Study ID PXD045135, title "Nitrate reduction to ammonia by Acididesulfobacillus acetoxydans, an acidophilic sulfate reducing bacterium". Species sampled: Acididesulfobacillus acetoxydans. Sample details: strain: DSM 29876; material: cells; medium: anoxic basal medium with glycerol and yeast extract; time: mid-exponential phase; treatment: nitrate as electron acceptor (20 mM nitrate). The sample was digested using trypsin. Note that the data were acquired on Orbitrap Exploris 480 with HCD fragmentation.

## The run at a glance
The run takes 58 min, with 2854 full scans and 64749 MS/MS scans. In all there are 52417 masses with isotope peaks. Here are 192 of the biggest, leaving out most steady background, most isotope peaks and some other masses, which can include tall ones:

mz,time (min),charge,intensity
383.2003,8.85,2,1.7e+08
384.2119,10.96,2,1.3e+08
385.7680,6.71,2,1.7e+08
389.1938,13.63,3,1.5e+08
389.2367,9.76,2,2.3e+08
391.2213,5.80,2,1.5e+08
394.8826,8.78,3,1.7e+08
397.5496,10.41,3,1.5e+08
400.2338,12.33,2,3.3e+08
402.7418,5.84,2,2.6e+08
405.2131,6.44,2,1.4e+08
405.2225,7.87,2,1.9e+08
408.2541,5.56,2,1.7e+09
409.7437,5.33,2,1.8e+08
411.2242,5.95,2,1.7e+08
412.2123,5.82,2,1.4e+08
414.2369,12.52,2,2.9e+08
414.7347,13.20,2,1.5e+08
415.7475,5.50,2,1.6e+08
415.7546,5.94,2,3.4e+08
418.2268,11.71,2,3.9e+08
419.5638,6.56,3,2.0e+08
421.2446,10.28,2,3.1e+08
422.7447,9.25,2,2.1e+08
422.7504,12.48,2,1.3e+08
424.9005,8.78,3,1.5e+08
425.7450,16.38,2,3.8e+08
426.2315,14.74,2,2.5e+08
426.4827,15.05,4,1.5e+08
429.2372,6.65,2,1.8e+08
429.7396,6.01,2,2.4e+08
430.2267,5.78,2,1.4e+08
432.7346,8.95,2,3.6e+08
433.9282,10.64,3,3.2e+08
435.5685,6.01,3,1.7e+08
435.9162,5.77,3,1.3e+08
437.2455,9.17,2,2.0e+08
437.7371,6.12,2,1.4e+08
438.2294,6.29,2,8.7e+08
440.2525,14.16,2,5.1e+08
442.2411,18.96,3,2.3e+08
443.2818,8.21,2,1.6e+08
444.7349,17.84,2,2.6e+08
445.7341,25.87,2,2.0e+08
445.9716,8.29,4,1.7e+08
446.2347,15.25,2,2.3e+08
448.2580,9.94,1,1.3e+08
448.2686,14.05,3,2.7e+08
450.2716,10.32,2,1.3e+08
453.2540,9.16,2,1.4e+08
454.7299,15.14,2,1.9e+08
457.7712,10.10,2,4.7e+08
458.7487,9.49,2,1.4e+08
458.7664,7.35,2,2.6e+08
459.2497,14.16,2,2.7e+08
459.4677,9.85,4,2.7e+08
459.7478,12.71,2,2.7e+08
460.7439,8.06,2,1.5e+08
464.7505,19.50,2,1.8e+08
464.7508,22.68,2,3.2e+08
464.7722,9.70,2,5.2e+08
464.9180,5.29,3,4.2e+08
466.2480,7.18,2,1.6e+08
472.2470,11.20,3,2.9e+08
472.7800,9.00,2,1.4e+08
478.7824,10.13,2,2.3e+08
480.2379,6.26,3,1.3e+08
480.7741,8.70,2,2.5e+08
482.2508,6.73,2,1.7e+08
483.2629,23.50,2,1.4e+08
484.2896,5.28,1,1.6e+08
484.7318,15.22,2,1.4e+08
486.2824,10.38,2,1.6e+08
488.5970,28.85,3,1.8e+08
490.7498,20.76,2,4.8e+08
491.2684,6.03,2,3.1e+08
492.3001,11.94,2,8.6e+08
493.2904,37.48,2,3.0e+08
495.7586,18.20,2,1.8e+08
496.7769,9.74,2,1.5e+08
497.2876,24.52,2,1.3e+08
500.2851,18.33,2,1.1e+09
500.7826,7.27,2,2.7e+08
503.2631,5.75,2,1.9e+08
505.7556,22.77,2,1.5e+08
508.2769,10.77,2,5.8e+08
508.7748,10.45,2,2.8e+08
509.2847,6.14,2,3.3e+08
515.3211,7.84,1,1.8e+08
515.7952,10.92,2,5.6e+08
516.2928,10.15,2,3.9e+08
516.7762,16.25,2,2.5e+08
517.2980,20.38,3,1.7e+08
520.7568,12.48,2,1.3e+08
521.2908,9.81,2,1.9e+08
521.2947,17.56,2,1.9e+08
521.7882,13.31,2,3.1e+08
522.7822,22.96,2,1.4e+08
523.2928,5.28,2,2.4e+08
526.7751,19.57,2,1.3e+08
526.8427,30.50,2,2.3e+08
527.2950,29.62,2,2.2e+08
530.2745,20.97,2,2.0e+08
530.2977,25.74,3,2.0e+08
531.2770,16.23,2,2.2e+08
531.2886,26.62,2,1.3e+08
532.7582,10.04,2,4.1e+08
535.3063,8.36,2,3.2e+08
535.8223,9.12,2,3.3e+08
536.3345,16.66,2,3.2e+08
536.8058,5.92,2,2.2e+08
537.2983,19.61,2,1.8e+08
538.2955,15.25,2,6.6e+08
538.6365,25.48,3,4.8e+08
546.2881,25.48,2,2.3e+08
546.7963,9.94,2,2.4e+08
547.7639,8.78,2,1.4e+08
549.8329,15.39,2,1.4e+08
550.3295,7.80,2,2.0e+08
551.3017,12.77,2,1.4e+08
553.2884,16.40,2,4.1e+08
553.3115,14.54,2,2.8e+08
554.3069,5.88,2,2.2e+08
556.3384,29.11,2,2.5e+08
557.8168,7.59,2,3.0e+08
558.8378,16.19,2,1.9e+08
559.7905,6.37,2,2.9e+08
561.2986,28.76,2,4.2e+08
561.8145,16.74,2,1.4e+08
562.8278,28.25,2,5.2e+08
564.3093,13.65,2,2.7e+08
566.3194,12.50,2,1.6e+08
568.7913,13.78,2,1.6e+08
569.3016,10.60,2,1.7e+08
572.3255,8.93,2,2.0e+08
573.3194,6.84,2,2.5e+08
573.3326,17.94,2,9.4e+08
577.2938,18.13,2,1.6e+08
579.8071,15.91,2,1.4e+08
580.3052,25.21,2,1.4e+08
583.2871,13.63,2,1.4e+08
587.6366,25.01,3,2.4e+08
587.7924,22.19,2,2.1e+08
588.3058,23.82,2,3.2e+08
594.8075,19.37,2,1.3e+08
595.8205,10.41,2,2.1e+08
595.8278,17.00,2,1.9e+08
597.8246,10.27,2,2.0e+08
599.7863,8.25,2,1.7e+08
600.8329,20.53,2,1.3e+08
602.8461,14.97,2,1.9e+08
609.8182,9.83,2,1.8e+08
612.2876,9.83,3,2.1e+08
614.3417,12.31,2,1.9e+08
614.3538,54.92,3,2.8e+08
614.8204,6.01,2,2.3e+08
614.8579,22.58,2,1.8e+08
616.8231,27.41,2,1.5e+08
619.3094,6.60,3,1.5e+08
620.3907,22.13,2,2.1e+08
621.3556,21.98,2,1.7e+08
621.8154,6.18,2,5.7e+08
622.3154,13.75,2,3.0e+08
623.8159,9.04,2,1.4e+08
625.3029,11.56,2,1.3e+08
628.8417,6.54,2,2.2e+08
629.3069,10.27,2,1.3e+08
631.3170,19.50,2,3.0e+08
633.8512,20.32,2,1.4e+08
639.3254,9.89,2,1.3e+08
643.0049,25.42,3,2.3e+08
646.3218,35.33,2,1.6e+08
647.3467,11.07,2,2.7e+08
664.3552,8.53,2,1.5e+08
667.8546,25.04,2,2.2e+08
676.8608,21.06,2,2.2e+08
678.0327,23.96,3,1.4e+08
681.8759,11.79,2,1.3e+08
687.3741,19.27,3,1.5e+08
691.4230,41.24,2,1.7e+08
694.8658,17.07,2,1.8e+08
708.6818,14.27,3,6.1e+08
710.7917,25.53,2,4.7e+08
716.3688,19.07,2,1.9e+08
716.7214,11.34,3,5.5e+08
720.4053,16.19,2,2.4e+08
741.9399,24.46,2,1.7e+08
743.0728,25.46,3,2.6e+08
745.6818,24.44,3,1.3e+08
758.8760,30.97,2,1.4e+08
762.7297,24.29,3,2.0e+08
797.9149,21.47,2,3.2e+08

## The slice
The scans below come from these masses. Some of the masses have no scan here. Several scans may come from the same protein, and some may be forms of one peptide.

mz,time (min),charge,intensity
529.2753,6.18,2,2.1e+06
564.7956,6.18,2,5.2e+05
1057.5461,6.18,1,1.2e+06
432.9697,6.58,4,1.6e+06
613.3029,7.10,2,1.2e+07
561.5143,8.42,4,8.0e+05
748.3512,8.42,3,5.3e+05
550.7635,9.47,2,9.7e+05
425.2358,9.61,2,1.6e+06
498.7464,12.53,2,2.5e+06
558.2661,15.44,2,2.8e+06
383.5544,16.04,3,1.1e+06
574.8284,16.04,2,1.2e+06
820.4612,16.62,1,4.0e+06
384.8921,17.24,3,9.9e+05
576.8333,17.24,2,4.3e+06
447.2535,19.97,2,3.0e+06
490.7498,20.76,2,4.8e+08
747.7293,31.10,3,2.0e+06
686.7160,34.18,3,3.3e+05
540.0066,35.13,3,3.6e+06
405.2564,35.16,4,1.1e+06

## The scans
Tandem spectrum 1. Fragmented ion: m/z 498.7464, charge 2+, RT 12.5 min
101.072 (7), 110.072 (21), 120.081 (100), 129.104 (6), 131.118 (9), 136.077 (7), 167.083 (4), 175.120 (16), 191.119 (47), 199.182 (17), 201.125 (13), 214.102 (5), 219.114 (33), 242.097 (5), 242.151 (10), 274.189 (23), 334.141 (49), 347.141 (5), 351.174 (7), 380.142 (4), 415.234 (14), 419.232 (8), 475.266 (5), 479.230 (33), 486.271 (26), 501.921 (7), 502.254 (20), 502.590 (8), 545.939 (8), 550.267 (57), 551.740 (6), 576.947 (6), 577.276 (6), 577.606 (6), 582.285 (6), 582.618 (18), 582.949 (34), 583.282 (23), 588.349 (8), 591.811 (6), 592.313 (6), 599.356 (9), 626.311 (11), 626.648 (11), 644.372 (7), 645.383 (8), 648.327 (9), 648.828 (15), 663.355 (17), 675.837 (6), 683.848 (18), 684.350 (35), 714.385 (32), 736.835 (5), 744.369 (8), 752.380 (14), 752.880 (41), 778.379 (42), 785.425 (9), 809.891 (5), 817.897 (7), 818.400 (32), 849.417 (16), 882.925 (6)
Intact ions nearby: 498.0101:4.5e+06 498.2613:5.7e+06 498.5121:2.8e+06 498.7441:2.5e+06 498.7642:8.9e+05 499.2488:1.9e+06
Proposed peptide: FADIAGAM[Oxidation]GK [0.99]
Source protein: 1,3-propanediol dehydrogenase (DEACI_0773, A0A8S0VVU0)
Annotated peaks: y3+ 351.174, y5+ 479.230, y6+ 550.267, y7+ 663.355, y8+ 778.379, y9+ 849.417, b2+ 219.114, b3+ 334.141, y1-H2O+ 129.104, y5-CH4SO+ 415.234, y6-CH4SO+ 486.271, y7-CH4SO+ 599.356, y8-CH4SO+ 714.385, a2+ 191.119, IAG internal 242.151, AGAM[Oxidation] internal 347.141, immonium F 120.081

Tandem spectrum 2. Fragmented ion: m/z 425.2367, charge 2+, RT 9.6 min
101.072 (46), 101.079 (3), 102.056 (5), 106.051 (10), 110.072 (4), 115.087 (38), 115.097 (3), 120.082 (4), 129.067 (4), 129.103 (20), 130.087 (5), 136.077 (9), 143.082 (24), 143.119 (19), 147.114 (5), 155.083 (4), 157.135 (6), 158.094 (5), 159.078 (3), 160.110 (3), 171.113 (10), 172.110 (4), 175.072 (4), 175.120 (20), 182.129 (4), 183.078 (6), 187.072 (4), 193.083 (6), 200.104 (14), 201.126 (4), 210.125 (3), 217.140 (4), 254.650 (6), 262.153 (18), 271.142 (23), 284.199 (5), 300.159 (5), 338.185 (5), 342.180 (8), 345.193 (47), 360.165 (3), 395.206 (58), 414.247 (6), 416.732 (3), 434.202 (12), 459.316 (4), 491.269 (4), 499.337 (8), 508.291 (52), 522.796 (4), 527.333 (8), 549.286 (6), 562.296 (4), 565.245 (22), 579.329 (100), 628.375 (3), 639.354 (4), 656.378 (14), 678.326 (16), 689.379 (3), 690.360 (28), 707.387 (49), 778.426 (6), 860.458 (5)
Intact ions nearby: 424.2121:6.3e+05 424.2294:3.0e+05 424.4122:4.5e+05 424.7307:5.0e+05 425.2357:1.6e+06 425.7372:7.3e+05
Proposed peptide: AAQALGYR [0.99]
Source protein: Glycoside hydrolase/deacetylase, beta/alpha-barrel (DEACI_0966, A0A8S0X0E3)
Annotated peaks: y1+ 175.120, y2+ 338.185, y3+ 395.206, y4+ 508.291, y4++ 254.650, y5+ 579.329, y6+ 707.387, y7+ 778.426, b2+ 143.082, b3+ 271.142, b4+ 342.180, y1-NH3+ 158.094, y4-NH3+ 491.269, y6-NH3+ 690.360, a2+ 115.087, AQ-CO internal 172.110, AQ internal 200.104, immonium Q 101.072, immonium Y 136.077
Another precursor seems to contribute: AVIMGDSR [z=2] - b2+ 171.113, y2+ 262.153, b3+ 284.199, y4+ 434.202, y5+ 565.245, y6+ 678.326

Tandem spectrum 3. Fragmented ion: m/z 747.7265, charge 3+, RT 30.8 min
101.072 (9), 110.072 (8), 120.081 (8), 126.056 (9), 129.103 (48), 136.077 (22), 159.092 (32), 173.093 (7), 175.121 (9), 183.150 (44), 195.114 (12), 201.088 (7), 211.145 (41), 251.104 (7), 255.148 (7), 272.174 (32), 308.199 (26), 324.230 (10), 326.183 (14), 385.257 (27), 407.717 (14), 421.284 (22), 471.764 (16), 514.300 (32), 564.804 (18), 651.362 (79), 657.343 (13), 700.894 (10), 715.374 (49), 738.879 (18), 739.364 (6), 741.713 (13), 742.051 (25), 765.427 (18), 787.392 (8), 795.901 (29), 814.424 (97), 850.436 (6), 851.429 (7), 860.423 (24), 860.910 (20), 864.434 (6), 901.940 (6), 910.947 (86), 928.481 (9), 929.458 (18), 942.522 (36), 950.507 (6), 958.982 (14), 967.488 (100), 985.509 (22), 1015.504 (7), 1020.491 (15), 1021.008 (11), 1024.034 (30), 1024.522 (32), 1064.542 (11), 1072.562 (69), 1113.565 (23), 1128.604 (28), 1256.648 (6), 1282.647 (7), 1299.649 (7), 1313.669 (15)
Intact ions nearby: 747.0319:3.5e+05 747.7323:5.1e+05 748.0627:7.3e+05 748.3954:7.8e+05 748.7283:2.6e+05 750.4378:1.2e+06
Proposed peptide: unassigned

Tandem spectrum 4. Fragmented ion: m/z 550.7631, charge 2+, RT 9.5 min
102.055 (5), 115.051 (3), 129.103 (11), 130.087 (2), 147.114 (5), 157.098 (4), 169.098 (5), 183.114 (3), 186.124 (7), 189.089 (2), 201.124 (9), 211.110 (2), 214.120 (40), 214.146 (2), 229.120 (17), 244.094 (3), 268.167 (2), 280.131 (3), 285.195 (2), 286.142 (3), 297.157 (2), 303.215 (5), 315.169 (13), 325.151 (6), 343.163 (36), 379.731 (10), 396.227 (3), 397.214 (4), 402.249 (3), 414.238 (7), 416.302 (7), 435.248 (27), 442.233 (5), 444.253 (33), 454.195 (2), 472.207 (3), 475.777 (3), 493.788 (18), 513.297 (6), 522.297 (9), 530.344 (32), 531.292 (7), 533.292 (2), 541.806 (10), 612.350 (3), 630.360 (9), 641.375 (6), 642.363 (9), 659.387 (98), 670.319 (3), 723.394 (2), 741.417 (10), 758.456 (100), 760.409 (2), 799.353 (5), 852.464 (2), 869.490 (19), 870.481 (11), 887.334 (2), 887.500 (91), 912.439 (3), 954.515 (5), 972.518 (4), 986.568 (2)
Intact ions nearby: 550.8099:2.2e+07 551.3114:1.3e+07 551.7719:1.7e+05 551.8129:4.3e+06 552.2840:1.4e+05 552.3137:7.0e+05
Proposed peptide: STIESGYTDK [0.90]
Source protein: Permease for cytosine/purines uracil thiamine allantoin (DEACI_0998, A0A8S0Y256)
Annotated peaks: y1+ 147.114, y7+ 799.353, y8+ 912.439, b2+ 189.089, y1-H2O+ 129.103, y1-NH3+ 130.087, immonium E 102.055
Another precursor seems to contribute: GGVEVENLRK [z=2] - b2+ 115.051, b3+ 214.120, y2+ 303.215, b4+ 343.163, b5+ 442.233, y4+ 530.344, y5+ 659.387, y6+ 758.456, y7+ 887.500, y8+ 986.568

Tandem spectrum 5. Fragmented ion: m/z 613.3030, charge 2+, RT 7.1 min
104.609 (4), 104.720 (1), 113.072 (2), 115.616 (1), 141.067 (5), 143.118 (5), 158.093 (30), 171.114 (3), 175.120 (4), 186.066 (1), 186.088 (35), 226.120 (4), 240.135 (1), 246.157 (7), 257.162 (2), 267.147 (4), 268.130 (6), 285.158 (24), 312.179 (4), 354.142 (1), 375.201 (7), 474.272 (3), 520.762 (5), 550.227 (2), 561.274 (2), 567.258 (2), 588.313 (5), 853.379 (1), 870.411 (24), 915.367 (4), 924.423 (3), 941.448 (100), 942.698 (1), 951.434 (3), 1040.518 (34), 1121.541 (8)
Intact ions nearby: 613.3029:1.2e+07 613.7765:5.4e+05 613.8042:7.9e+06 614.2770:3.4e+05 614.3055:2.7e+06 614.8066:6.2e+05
Proposed peptide: NAVAN[Ammonia-loss]GQNVEAR [0.45]; NAVANGQ[Ammonia-loss]NVEAR [0.25]; something else [0.30]
Source protein: 1,3-propanediol dehydrogenase (DEACI_0773, A0A8S0VVU0), if the peptide is right
Annotated peaks for the leading candidate: y1+ 175.120, y2+ 246.157, y3+ 375.201, y4+ 474.272, y5+ 588.313, y8+ 870.411, y9+ 941.448, y10+ 1040.518, y10++ 520.762, b2+ 186.088, b3+ 285.158, y8-NH3+ 853.379, y9-NH3+ 924.423, b3-H2O+ 267.147, b3-NH3+ 268.130, a2+ 158.093, a3+ 257.162, AV-CO internal 143.118, AV internal 171.114, AN[Ammonia-loss]GQ internal 354.142

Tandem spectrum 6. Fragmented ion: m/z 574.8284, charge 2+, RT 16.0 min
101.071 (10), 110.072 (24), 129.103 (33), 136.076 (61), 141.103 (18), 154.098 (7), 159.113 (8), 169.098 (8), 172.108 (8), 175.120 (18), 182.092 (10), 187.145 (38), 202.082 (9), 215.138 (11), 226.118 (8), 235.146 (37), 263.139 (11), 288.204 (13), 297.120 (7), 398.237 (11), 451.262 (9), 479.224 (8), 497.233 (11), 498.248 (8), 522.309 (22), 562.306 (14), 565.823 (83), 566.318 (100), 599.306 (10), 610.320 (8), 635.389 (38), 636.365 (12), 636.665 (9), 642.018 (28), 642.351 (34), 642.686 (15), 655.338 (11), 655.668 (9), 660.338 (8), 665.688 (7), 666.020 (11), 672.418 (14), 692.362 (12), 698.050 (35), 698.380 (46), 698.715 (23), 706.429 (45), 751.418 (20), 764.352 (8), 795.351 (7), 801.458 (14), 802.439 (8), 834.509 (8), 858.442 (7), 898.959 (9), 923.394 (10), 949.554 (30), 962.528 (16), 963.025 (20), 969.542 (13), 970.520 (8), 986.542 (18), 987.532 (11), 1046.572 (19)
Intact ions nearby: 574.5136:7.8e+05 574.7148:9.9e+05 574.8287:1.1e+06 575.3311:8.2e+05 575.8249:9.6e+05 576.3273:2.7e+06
Proposed peptide: QADKALAYLR [0.99]
Source protein: Signal transduction histidine kinase, sporulation regulator SpoOB (DEACI_0043, A0A8S0WV81)
Annotated peaks: y1+ 175.120, y2+ 288.204, y3+ 451.262, y4+ 522.309, y5+ 635.389, y6+ 706.429, y7+ 834.509, y8+ 949.554, b7+ 698.380, b2-H2O+ 182.092, b3-H2O+ 297.120, b5-NH3+ 497.233, b6-NH3+ 610.320, a1+ 101.071, a2+ 172.108, parent-H2O++ 565.823, parent-NH3++ 566.318, immonium Y 136.076

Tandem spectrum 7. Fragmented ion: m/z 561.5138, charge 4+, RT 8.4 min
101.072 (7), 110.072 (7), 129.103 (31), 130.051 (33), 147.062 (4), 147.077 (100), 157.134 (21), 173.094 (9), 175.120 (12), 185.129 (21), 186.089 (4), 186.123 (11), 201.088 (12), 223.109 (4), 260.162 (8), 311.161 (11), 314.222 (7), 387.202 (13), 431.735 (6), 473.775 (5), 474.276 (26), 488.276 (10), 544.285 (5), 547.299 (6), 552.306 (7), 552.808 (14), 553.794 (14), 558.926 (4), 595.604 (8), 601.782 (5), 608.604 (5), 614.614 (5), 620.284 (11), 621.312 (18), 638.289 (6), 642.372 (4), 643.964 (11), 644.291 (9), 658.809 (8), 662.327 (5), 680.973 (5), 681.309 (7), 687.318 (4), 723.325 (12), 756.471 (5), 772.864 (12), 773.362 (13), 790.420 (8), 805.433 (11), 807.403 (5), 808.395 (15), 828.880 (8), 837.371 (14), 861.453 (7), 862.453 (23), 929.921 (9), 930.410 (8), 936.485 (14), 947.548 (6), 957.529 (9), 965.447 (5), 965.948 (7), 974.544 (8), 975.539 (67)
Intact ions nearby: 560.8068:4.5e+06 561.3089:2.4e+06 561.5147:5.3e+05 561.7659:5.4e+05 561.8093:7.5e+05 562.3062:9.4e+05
Proposed peptide: IAEAGQEVENHGYSHPHPDR [0.99]
Source protein: Glycoside hydrolase/deacetylase, beta/alpha-barrel (DEACI_0966, A0A8S0X0E3)
Annotated peaks: y1+ 175.120, y3+ 387.202, y5+ 621.312, y5++ 311.161, y10++ 601.782, y11++ 658.809, y12++ 723.325, y13++ 772.864, y14++ 837.371, y16++ 929.921, y16+++ 620.284, y17++ 965.447, y17+++ 643.964, b2+ 185.129, a2+ 157.134, immonium Q 101.072, immonium H 110.072, y13++ isotope 773.362, y17++ isotope 965.948

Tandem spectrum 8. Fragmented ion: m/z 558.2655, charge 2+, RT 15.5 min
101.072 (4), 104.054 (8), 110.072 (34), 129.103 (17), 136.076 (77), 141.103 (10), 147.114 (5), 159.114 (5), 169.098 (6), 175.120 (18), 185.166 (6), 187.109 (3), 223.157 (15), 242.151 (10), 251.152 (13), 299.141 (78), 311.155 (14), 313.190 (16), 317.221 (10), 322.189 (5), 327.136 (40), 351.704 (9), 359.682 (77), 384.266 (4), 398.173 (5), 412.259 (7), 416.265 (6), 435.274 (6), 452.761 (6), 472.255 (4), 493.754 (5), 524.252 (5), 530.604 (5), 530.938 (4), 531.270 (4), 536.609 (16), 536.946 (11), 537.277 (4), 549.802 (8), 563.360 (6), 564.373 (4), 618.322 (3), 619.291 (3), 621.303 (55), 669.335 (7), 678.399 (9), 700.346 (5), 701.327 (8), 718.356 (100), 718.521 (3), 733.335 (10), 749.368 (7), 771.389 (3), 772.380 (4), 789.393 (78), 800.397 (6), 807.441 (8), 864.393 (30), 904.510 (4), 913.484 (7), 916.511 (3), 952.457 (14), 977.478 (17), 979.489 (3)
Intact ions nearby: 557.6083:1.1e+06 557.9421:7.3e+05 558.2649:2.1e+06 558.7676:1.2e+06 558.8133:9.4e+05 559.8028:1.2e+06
Proposed peptide: YYAPPYGER [0.99]
Source protein: Glycoside hydrolase/deacetylase, beta/alpha-barrel (DEACI_0966, A0A8S0X0E3)
Annotated peaks: y1+ 175.120, y4+ 524.252, y5+ 621.303, y5++ 311.155, y6+ 718.356, y6++ 359.682, y7+ 789.393, y8+ 952.457, b2+ 327.136, b3+ 398.173, y6-H2O+ 700.346, y6-NH3+ 701.327, y7-H2O+ 771.389, a2+ 299.141, AP-CO internal 141.103, AP internal 169.098, immonium Y 136.076
Another precursor seems to contribute: RVESM[Oxidation]NMEDKIFR [z=3] - y2+ 322.189, y3+ 435.274, b4+ 472.255, b5+ 619.291, y5+ 678.399, b6+ 733.335, y6+ 807.441

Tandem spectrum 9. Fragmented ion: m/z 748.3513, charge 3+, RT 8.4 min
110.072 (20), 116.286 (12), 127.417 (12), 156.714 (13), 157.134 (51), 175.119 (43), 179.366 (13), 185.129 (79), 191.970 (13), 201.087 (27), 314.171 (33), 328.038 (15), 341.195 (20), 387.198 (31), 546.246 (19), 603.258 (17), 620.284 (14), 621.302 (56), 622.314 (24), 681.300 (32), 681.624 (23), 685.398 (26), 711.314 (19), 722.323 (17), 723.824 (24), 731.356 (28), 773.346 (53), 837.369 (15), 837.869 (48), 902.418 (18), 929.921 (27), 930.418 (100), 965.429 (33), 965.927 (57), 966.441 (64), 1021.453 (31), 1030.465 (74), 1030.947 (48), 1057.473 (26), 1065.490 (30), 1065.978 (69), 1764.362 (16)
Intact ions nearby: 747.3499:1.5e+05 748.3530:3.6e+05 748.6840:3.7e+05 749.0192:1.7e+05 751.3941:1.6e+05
Same neutral mass as scan 7, at another charge and at about the same time. Shared peaks include scan 7's b2+, y1+, y3+, y5+, y14++, y16++ and y17++.
Proposed peptide: IAEAGQEVENHGYSHPHPDR [0.90]
Source protein: Glycoside hydrolase/deacetylase, beta/alpha-barrel (DEACI_0966, A0A8S0X0E3)
Annotated peaks: y1+ 175.119, y3+ 387.198, y5+ 621.302, y9+ 1065.490, y14++ 837.369, y16++ 929.921, y17++ 965.429, b2+ 185.129, b3+ 314.171, y18-NH3++ 1021.453, a2+ 157.134, immonium H 110.072, y17++ isotope 965.927

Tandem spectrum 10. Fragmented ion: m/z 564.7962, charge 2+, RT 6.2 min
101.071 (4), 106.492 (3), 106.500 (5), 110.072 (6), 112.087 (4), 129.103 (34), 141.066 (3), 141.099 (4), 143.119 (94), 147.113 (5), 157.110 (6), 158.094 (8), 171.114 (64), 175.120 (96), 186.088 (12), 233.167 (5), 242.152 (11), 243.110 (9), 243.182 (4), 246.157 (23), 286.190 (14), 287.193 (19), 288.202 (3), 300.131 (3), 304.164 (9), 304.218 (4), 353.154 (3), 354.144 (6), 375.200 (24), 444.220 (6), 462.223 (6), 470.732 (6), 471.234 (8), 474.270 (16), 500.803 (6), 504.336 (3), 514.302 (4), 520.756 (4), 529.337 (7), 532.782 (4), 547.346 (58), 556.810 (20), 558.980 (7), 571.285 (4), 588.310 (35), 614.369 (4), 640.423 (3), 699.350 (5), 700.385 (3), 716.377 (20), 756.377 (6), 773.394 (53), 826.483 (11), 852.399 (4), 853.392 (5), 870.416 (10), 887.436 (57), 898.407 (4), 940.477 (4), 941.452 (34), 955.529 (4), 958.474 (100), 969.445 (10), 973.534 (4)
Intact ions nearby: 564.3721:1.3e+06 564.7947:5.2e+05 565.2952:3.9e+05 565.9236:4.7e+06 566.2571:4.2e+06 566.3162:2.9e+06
Proposed peptide: AVANGQNVEAR [0.99]
Source protein: 1,3-propanediol dehydrogenase (DEACI_0773, A0A8S0VVU0)
Annotated peaks: y1+ 175.120, y2+ 246.157, y3+ 375.200, y4+ 474.270, y5+ 588.310, y6+ 716.377, y7+ 773.394, y8+ 887.436, y8++ 444.220, y9+ 958.474, b2+ 171.114, b3+ 242.152, y1-H2O+ 157.110, y1-NH3+ 158.094, y5-NH3+ 571.285, y6-NH3+ 699.350, y7-NH3+ 756.377, y8-NH3+ 870.416, y9-NH3+ 941.452, y9-H2O++ 470.732, y9-NH3++ 471.234, y10-NH3++ 520.756, a2+ 143.119, AN internal 186.088, QN internal 243.110, NGQ internal 300.131, immonium Q 101.071, immonium R-NH3 112.087

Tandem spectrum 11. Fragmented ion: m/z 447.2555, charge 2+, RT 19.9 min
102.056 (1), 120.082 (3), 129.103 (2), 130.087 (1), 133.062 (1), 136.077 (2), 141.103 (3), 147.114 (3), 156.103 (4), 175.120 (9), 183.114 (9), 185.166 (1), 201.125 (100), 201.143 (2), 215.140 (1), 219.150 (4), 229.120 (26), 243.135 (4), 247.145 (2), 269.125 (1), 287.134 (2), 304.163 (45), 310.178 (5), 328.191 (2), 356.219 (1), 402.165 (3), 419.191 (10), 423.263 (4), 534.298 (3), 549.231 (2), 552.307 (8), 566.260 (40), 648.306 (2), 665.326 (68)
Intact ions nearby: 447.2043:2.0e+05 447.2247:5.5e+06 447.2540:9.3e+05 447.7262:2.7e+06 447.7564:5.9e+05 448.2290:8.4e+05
Proposed peptide: EVIELYK [0.98]
Source protein: 1,3-propanediol dehydrogenase (DEACI_0773, A0A8S0VVU0)
Annotated peaks: y1+ 147.114, y2+ 310.178, y3+ 423.263, y4+ 552.307, b2+ 229.120, y1-H2O+ 129.103, y1-NH3+ 130.087, y4-H2O+ 534.298, a1+ 102.056, a2+ 201.125, IE-CO internal 215.140, IE internal 243.135, IEL internal 356.219, immonium Y 136.077
Another precursor seems to contribute: DIVFDER [z=2] - y1+ 175.120, y2+ 304.163, b3+ 328.191, y3+ 419.191, y4+ 566.260, y5+ 665.326

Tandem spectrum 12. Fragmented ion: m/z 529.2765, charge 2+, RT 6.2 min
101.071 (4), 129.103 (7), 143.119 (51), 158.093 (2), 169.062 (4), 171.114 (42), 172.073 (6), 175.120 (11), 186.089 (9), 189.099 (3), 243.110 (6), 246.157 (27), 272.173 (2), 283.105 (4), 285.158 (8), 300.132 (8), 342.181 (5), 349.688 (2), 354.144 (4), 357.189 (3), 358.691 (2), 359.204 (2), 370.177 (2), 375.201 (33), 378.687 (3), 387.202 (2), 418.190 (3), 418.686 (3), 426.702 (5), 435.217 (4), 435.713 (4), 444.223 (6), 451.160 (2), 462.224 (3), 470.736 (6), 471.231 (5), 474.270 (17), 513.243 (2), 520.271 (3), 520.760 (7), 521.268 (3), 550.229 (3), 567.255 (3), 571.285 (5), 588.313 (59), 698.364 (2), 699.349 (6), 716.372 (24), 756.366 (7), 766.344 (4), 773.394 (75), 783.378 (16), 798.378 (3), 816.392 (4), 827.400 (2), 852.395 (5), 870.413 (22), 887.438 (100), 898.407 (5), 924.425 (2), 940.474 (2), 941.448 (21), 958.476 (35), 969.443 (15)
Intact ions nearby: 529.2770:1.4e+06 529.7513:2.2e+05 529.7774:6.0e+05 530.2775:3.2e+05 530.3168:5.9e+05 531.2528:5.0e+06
Against scan 10, the neutral mass is about 71.04 Da lighter. The two peak together, so the shorter may have broken off the longer in the ion source. Recurring here: that scan's y3+, y4+, y5+, y6+, y7+, y8+, y8++ and y9+. Shifted by that mass: scan 10's b3+ to 171.114 (b2+ here).
Proposed peptide: VANGQNVEAR [0.99]
Source protein: 1,3-propanediol dehydrogenase (DEACI_0773, A0A8S0VVU0)
Annotated peaks: y1+ 175.120, y2+ 246.157, y3+ 375.201, y4+ 474.270, y5+ 588.313, y6+ 716.372, y6++ 358.691, y7+ 773.394, y7++ 387.202, y8+ 887.438, y8++ 444.223, y9+ 958.476, b2+ 171.114, b3+ 285.158, b4+ 342.181, y1-NH3+ 158.093, y3-H2O+ 357.189, y5-NH3+ 571.285, y6-H2O+ 698.364, y6-NH3+ 699.349, y6-H2O++ 349.688, y7-NH3+ 756.366, y7-NH3++ 378.687, y8-NH3+ 870.413, y8-H2O++ 435.217, y8-NH3++ 435.713, y9-H2O+ 940.474, y9-NH3+ 941.448, y9-H2O++ 470.736, y9-NH3++ 471.231, b6-NH3+ 567.255, a2+ 143.119, parent-H2O++ 520.271, parent-NH3++ 520.760, NG internal 172.073, AN internal 186.089, QN internal 243.110, NGQ internal 300.132, immonium Q 101.071

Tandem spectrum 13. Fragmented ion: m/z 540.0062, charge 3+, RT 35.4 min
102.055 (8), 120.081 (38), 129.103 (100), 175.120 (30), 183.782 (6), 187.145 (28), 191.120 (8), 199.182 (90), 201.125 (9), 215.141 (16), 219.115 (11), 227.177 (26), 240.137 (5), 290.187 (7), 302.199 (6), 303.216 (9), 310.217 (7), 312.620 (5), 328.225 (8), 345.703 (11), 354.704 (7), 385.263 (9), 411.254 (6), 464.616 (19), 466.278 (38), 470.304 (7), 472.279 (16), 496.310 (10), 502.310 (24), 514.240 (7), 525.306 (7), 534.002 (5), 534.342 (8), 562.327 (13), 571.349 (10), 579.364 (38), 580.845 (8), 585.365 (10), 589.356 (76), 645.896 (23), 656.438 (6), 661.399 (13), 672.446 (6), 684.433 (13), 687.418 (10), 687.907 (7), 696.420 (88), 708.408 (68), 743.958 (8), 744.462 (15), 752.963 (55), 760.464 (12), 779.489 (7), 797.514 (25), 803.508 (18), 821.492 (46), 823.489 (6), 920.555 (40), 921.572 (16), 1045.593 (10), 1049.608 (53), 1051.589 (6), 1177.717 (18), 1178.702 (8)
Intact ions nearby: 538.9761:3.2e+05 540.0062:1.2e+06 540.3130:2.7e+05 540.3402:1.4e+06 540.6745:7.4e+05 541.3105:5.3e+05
Proposed peptide: ILTLKEVIELYKR [0.99]
Source protein: 1,3-propanediol dehydrogenase (DEACI_0773, A0A8S0VVU0)
Annotated peaks: y1+ 175.120, y2+ 303.216, y3+ 466.278, y4+ 579.364, y4++ 290.187, y5+ 708.408, y5++ 354.704, y6+ 821.492, y6++ 411.254, y7+ 920.555, y8+ 1049.608, y8++ 525.306, y9+ 1177.717, y9++ 589.356, y10++ 645.896, y11++ 696.420, y11+++ 464.616, y12++ 752.963, y12+++ 502.310, b2+ 227.177, b3+ 328.225, b7+ 797.514, y5-H2O++ 345.703, y9-NH3++ 580.845, y11-H2O++ 687.418, y11-NH3++ 687.907, y12-H2O++ 743.958, b3-H2O+ 310.217, a2+ 199.182, parent-H2O+++ 534.002, LT-CO internal 187.145, LT internal 215.141, TLKE internal 472.279, immonium E 102.055, y12-H2O++ isotope 744.462

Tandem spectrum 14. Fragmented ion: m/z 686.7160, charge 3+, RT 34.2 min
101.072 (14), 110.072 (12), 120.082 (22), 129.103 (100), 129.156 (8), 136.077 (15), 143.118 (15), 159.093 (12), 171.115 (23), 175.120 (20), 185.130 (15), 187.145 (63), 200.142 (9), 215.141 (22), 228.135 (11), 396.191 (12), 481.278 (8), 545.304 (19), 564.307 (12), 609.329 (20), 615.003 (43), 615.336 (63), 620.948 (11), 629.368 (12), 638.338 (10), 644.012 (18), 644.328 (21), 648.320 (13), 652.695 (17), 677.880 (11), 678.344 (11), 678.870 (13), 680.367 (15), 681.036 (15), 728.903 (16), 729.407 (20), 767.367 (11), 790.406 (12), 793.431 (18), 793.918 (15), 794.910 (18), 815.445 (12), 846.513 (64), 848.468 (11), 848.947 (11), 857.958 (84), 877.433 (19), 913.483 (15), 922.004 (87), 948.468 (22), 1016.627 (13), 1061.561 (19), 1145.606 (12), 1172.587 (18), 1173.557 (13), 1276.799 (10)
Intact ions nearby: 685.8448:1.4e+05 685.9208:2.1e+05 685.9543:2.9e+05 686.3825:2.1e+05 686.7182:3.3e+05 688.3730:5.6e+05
Proposed peptide: no reliable match

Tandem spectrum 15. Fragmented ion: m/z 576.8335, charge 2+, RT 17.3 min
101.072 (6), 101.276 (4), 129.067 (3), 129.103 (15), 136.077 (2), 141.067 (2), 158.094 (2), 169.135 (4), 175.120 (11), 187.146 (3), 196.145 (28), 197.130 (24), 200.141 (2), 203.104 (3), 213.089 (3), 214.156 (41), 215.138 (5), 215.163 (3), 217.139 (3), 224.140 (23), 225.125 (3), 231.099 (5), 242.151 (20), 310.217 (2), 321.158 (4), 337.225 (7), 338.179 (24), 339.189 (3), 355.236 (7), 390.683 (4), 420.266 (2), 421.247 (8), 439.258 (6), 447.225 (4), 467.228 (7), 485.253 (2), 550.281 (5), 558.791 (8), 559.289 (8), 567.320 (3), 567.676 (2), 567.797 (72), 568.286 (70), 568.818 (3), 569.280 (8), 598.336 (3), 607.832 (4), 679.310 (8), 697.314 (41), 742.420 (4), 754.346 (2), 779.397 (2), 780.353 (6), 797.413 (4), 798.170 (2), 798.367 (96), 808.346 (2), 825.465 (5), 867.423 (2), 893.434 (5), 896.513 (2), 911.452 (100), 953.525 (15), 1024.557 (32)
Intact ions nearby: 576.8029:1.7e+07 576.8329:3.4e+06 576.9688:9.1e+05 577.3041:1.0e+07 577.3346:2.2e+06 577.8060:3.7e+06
Proposed peptide: KAGAQVLFYR [0.90]
Source protein: XdhC and CoxI family (DEACI_0284, A0A8S0WHX5)
Annotated peaks: y1+ 175.120, y2+ 338.179, y3+ 485.253, y4+ 598.336, y6+ 825.465, y7+ 896.513, y8+ 953.525, y9+ 1024.557, b2+ 200.141, y1-NH3+ 158.094, y2-NH3+ 321.158, immonium Q 101.072, immonium Y 136.077
Another precursor seems to contribute: QLLTETEYR [z=2] - b2+ 242.151, b3+ 355.236, y3+ 467.228, y5+ 697.314, y6+ 798.367, y7+ 911.452

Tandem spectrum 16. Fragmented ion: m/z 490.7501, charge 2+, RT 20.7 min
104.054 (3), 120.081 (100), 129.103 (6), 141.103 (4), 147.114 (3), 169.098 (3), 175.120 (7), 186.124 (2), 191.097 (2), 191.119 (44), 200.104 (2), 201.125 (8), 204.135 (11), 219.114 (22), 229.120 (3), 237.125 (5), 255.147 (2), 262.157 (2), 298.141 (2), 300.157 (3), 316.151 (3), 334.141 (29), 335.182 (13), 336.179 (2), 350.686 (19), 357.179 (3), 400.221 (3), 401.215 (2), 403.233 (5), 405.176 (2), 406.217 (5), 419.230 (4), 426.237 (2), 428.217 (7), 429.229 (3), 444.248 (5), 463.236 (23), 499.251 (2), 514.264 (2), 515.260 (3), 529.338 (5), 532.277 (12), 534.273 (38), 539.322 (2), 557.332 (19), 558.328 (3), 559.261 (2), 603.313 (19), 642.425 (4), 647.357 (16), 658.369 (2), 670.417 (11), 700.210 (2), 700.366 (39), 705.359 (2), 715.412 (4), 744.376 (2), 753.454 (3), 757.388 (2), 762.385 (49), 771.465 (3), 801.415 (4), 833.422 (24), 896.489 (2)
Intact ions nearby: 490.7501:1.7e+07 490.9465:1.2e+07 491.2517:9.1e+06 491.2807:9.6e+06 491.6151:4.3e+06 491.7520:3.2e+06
Against scan 1, the neutral mass is about 15.99 Da lighter. Recurring here: scan 1's b2+ and b3+. Shifted by that mass: that scan's y5+ to 463.236, y6+ to 534.273, y7+ to 647.357, y8+ to 762.385, y9+ to 833.422.
Proposed peptide: FADIAGAMGK [0.99]
Source protein: 1,3-propanediol dehydrogenase (DEACI_0773, A0A8S0VVU0)
Annotated peaks: y1+ 147.114, y2+ 204.135, y4+ 406.217, y5+ 463.236, y6+ 534.273, y7+ 647.357, y8+ 762.385, y9+ 833.422, b2+ 219.114, b3+ 334.141, y1-H2O+ 129.103, y2-H2O+ 186.124, y8-H2O+ 744.376, a2+ 191.119, AGA internal 200.104, DI-CO internal 201.125, DI internal 229.120, ADI internal 300.157, DIAG internal 357.179, immonium M 104.054, immonium F 120.081
Another precursor seems to contribute: KSDLILTPAEVER [z=3] - y1+ 175.120, y3+ 403.233, b4+ 444.248, y4+ 532.277, b5+ 557.332, y5+ 603.313, b6+ 670.417, y6+ 700.366, b7+ 771.465, y7+ 801.415

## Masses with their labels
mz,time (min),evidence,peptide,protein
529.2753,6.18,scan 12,VANGQNVEAR,"1,3-propanediol dehydrogenase (A0A8S0VVU0)"
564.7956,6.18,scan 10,AVANGQNVEAR,"1,3-propanediol dehydrogenase (A0A8S0VVU0)"
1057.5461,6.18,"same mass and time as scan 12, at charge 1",VANGQNVEAR,"1,3-propanediol dehydrogenase (A0A8S0VVU0)"
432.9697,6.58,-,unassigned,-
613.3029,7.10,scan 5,NAVAN[Ammonia-loss]GQNVEAR (only a guess),"1,3-propanediol dehydrogenase (A0A8S0VVU0), if the peptide is right"
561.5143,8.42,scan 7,IAEAGQEVENHGYSHPHPDR,"Glycoside hydrolase/deacetylase, beta/alpha-barrel (A0A8S0X0E3)"
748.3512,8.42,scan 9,IAEAGQEVENHGYSHPHPDR,"Glycoside hydrolase/deacetylase, beta/alpha-barrel (A0A8S0X0E3)"
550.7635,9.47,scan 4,STIESGYTDK,Permease for cytosine/purines uracil thiamine allantoin (A0A8S0Y256)
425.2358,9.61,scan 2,AAQALGYR,"Glycoside hydrolase/deacetylase, beta/alpha-barrel (A0A8S0X0E3)"
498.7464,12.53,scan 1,FADIAGAM[Oxidation]GK,"1,3-propanediol dehydrogenase (A0A8S0VVU0)"
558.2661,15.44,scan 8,YYAPPYGER,"Glycoside hydrolase/deacetylase, beta/alpha-barrel (A0A8S0X0E3)"
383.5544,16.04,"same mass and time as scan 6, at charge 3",QADKALAYLR,"Signal transduction histidine kinase, sporulation regulator SpoOB (A0A8S0WV81)"
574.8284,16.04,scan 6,QADKALAYLR,"Signal transduction histidine kinase, sporulation regulator SpoOB (A0A8S0WV81)"
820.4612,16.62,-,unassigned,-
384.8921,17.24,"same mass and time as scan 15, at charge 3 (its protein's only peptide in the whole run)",KAGAQVLFYR,XdhC and CoxI family (A0A8S0WHX5) (rests on one peptide)
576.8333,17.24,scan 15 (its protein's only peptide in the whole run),KAGAQVLFYR,XdhC and CoxI family (A0A8S0WHX5) (rests on one peptide)
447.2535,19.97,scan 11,EVIELYK,"1,3-propanediol dehydrogenase (A0A8S0VVU0)"
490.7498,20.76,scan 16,FADIAGAMGK,"1,3-propanediol dehydrogenase (A0A8S0VVU0)"
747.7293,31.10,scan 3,unassigned,-
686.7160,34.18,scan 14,unassigned,-
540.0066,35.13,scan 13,ILTLKEVIELYKR,"1,3-propanediol dehydrogenase (A0A8S0VVU0)"
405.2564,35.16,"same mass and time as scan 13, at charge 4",ILTLKEVIELYKR,"1,3-propanediol dehydrogenase (A0A8S0VVU0)"

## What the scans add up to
- Scans 1, 10, 11, 12, 13 and 16: 5 peptides of 1,3-propanediol dehydrogenase (DEACI_0773, A0A8S0VVU0). These scans cover residues 234-244, 304-313 and 373-385 of its 387 residues. Scan 5 may belong here too.
- Scans 2, 7, 8 and 9: 3 peptides of Glycoside hydrolase/deacetylase, beta/alpha-barrel (DEACI_0966, A0A8S0X0E3). These scans cover residues 96-115, 142-150 and 157-164 of its 249 residues.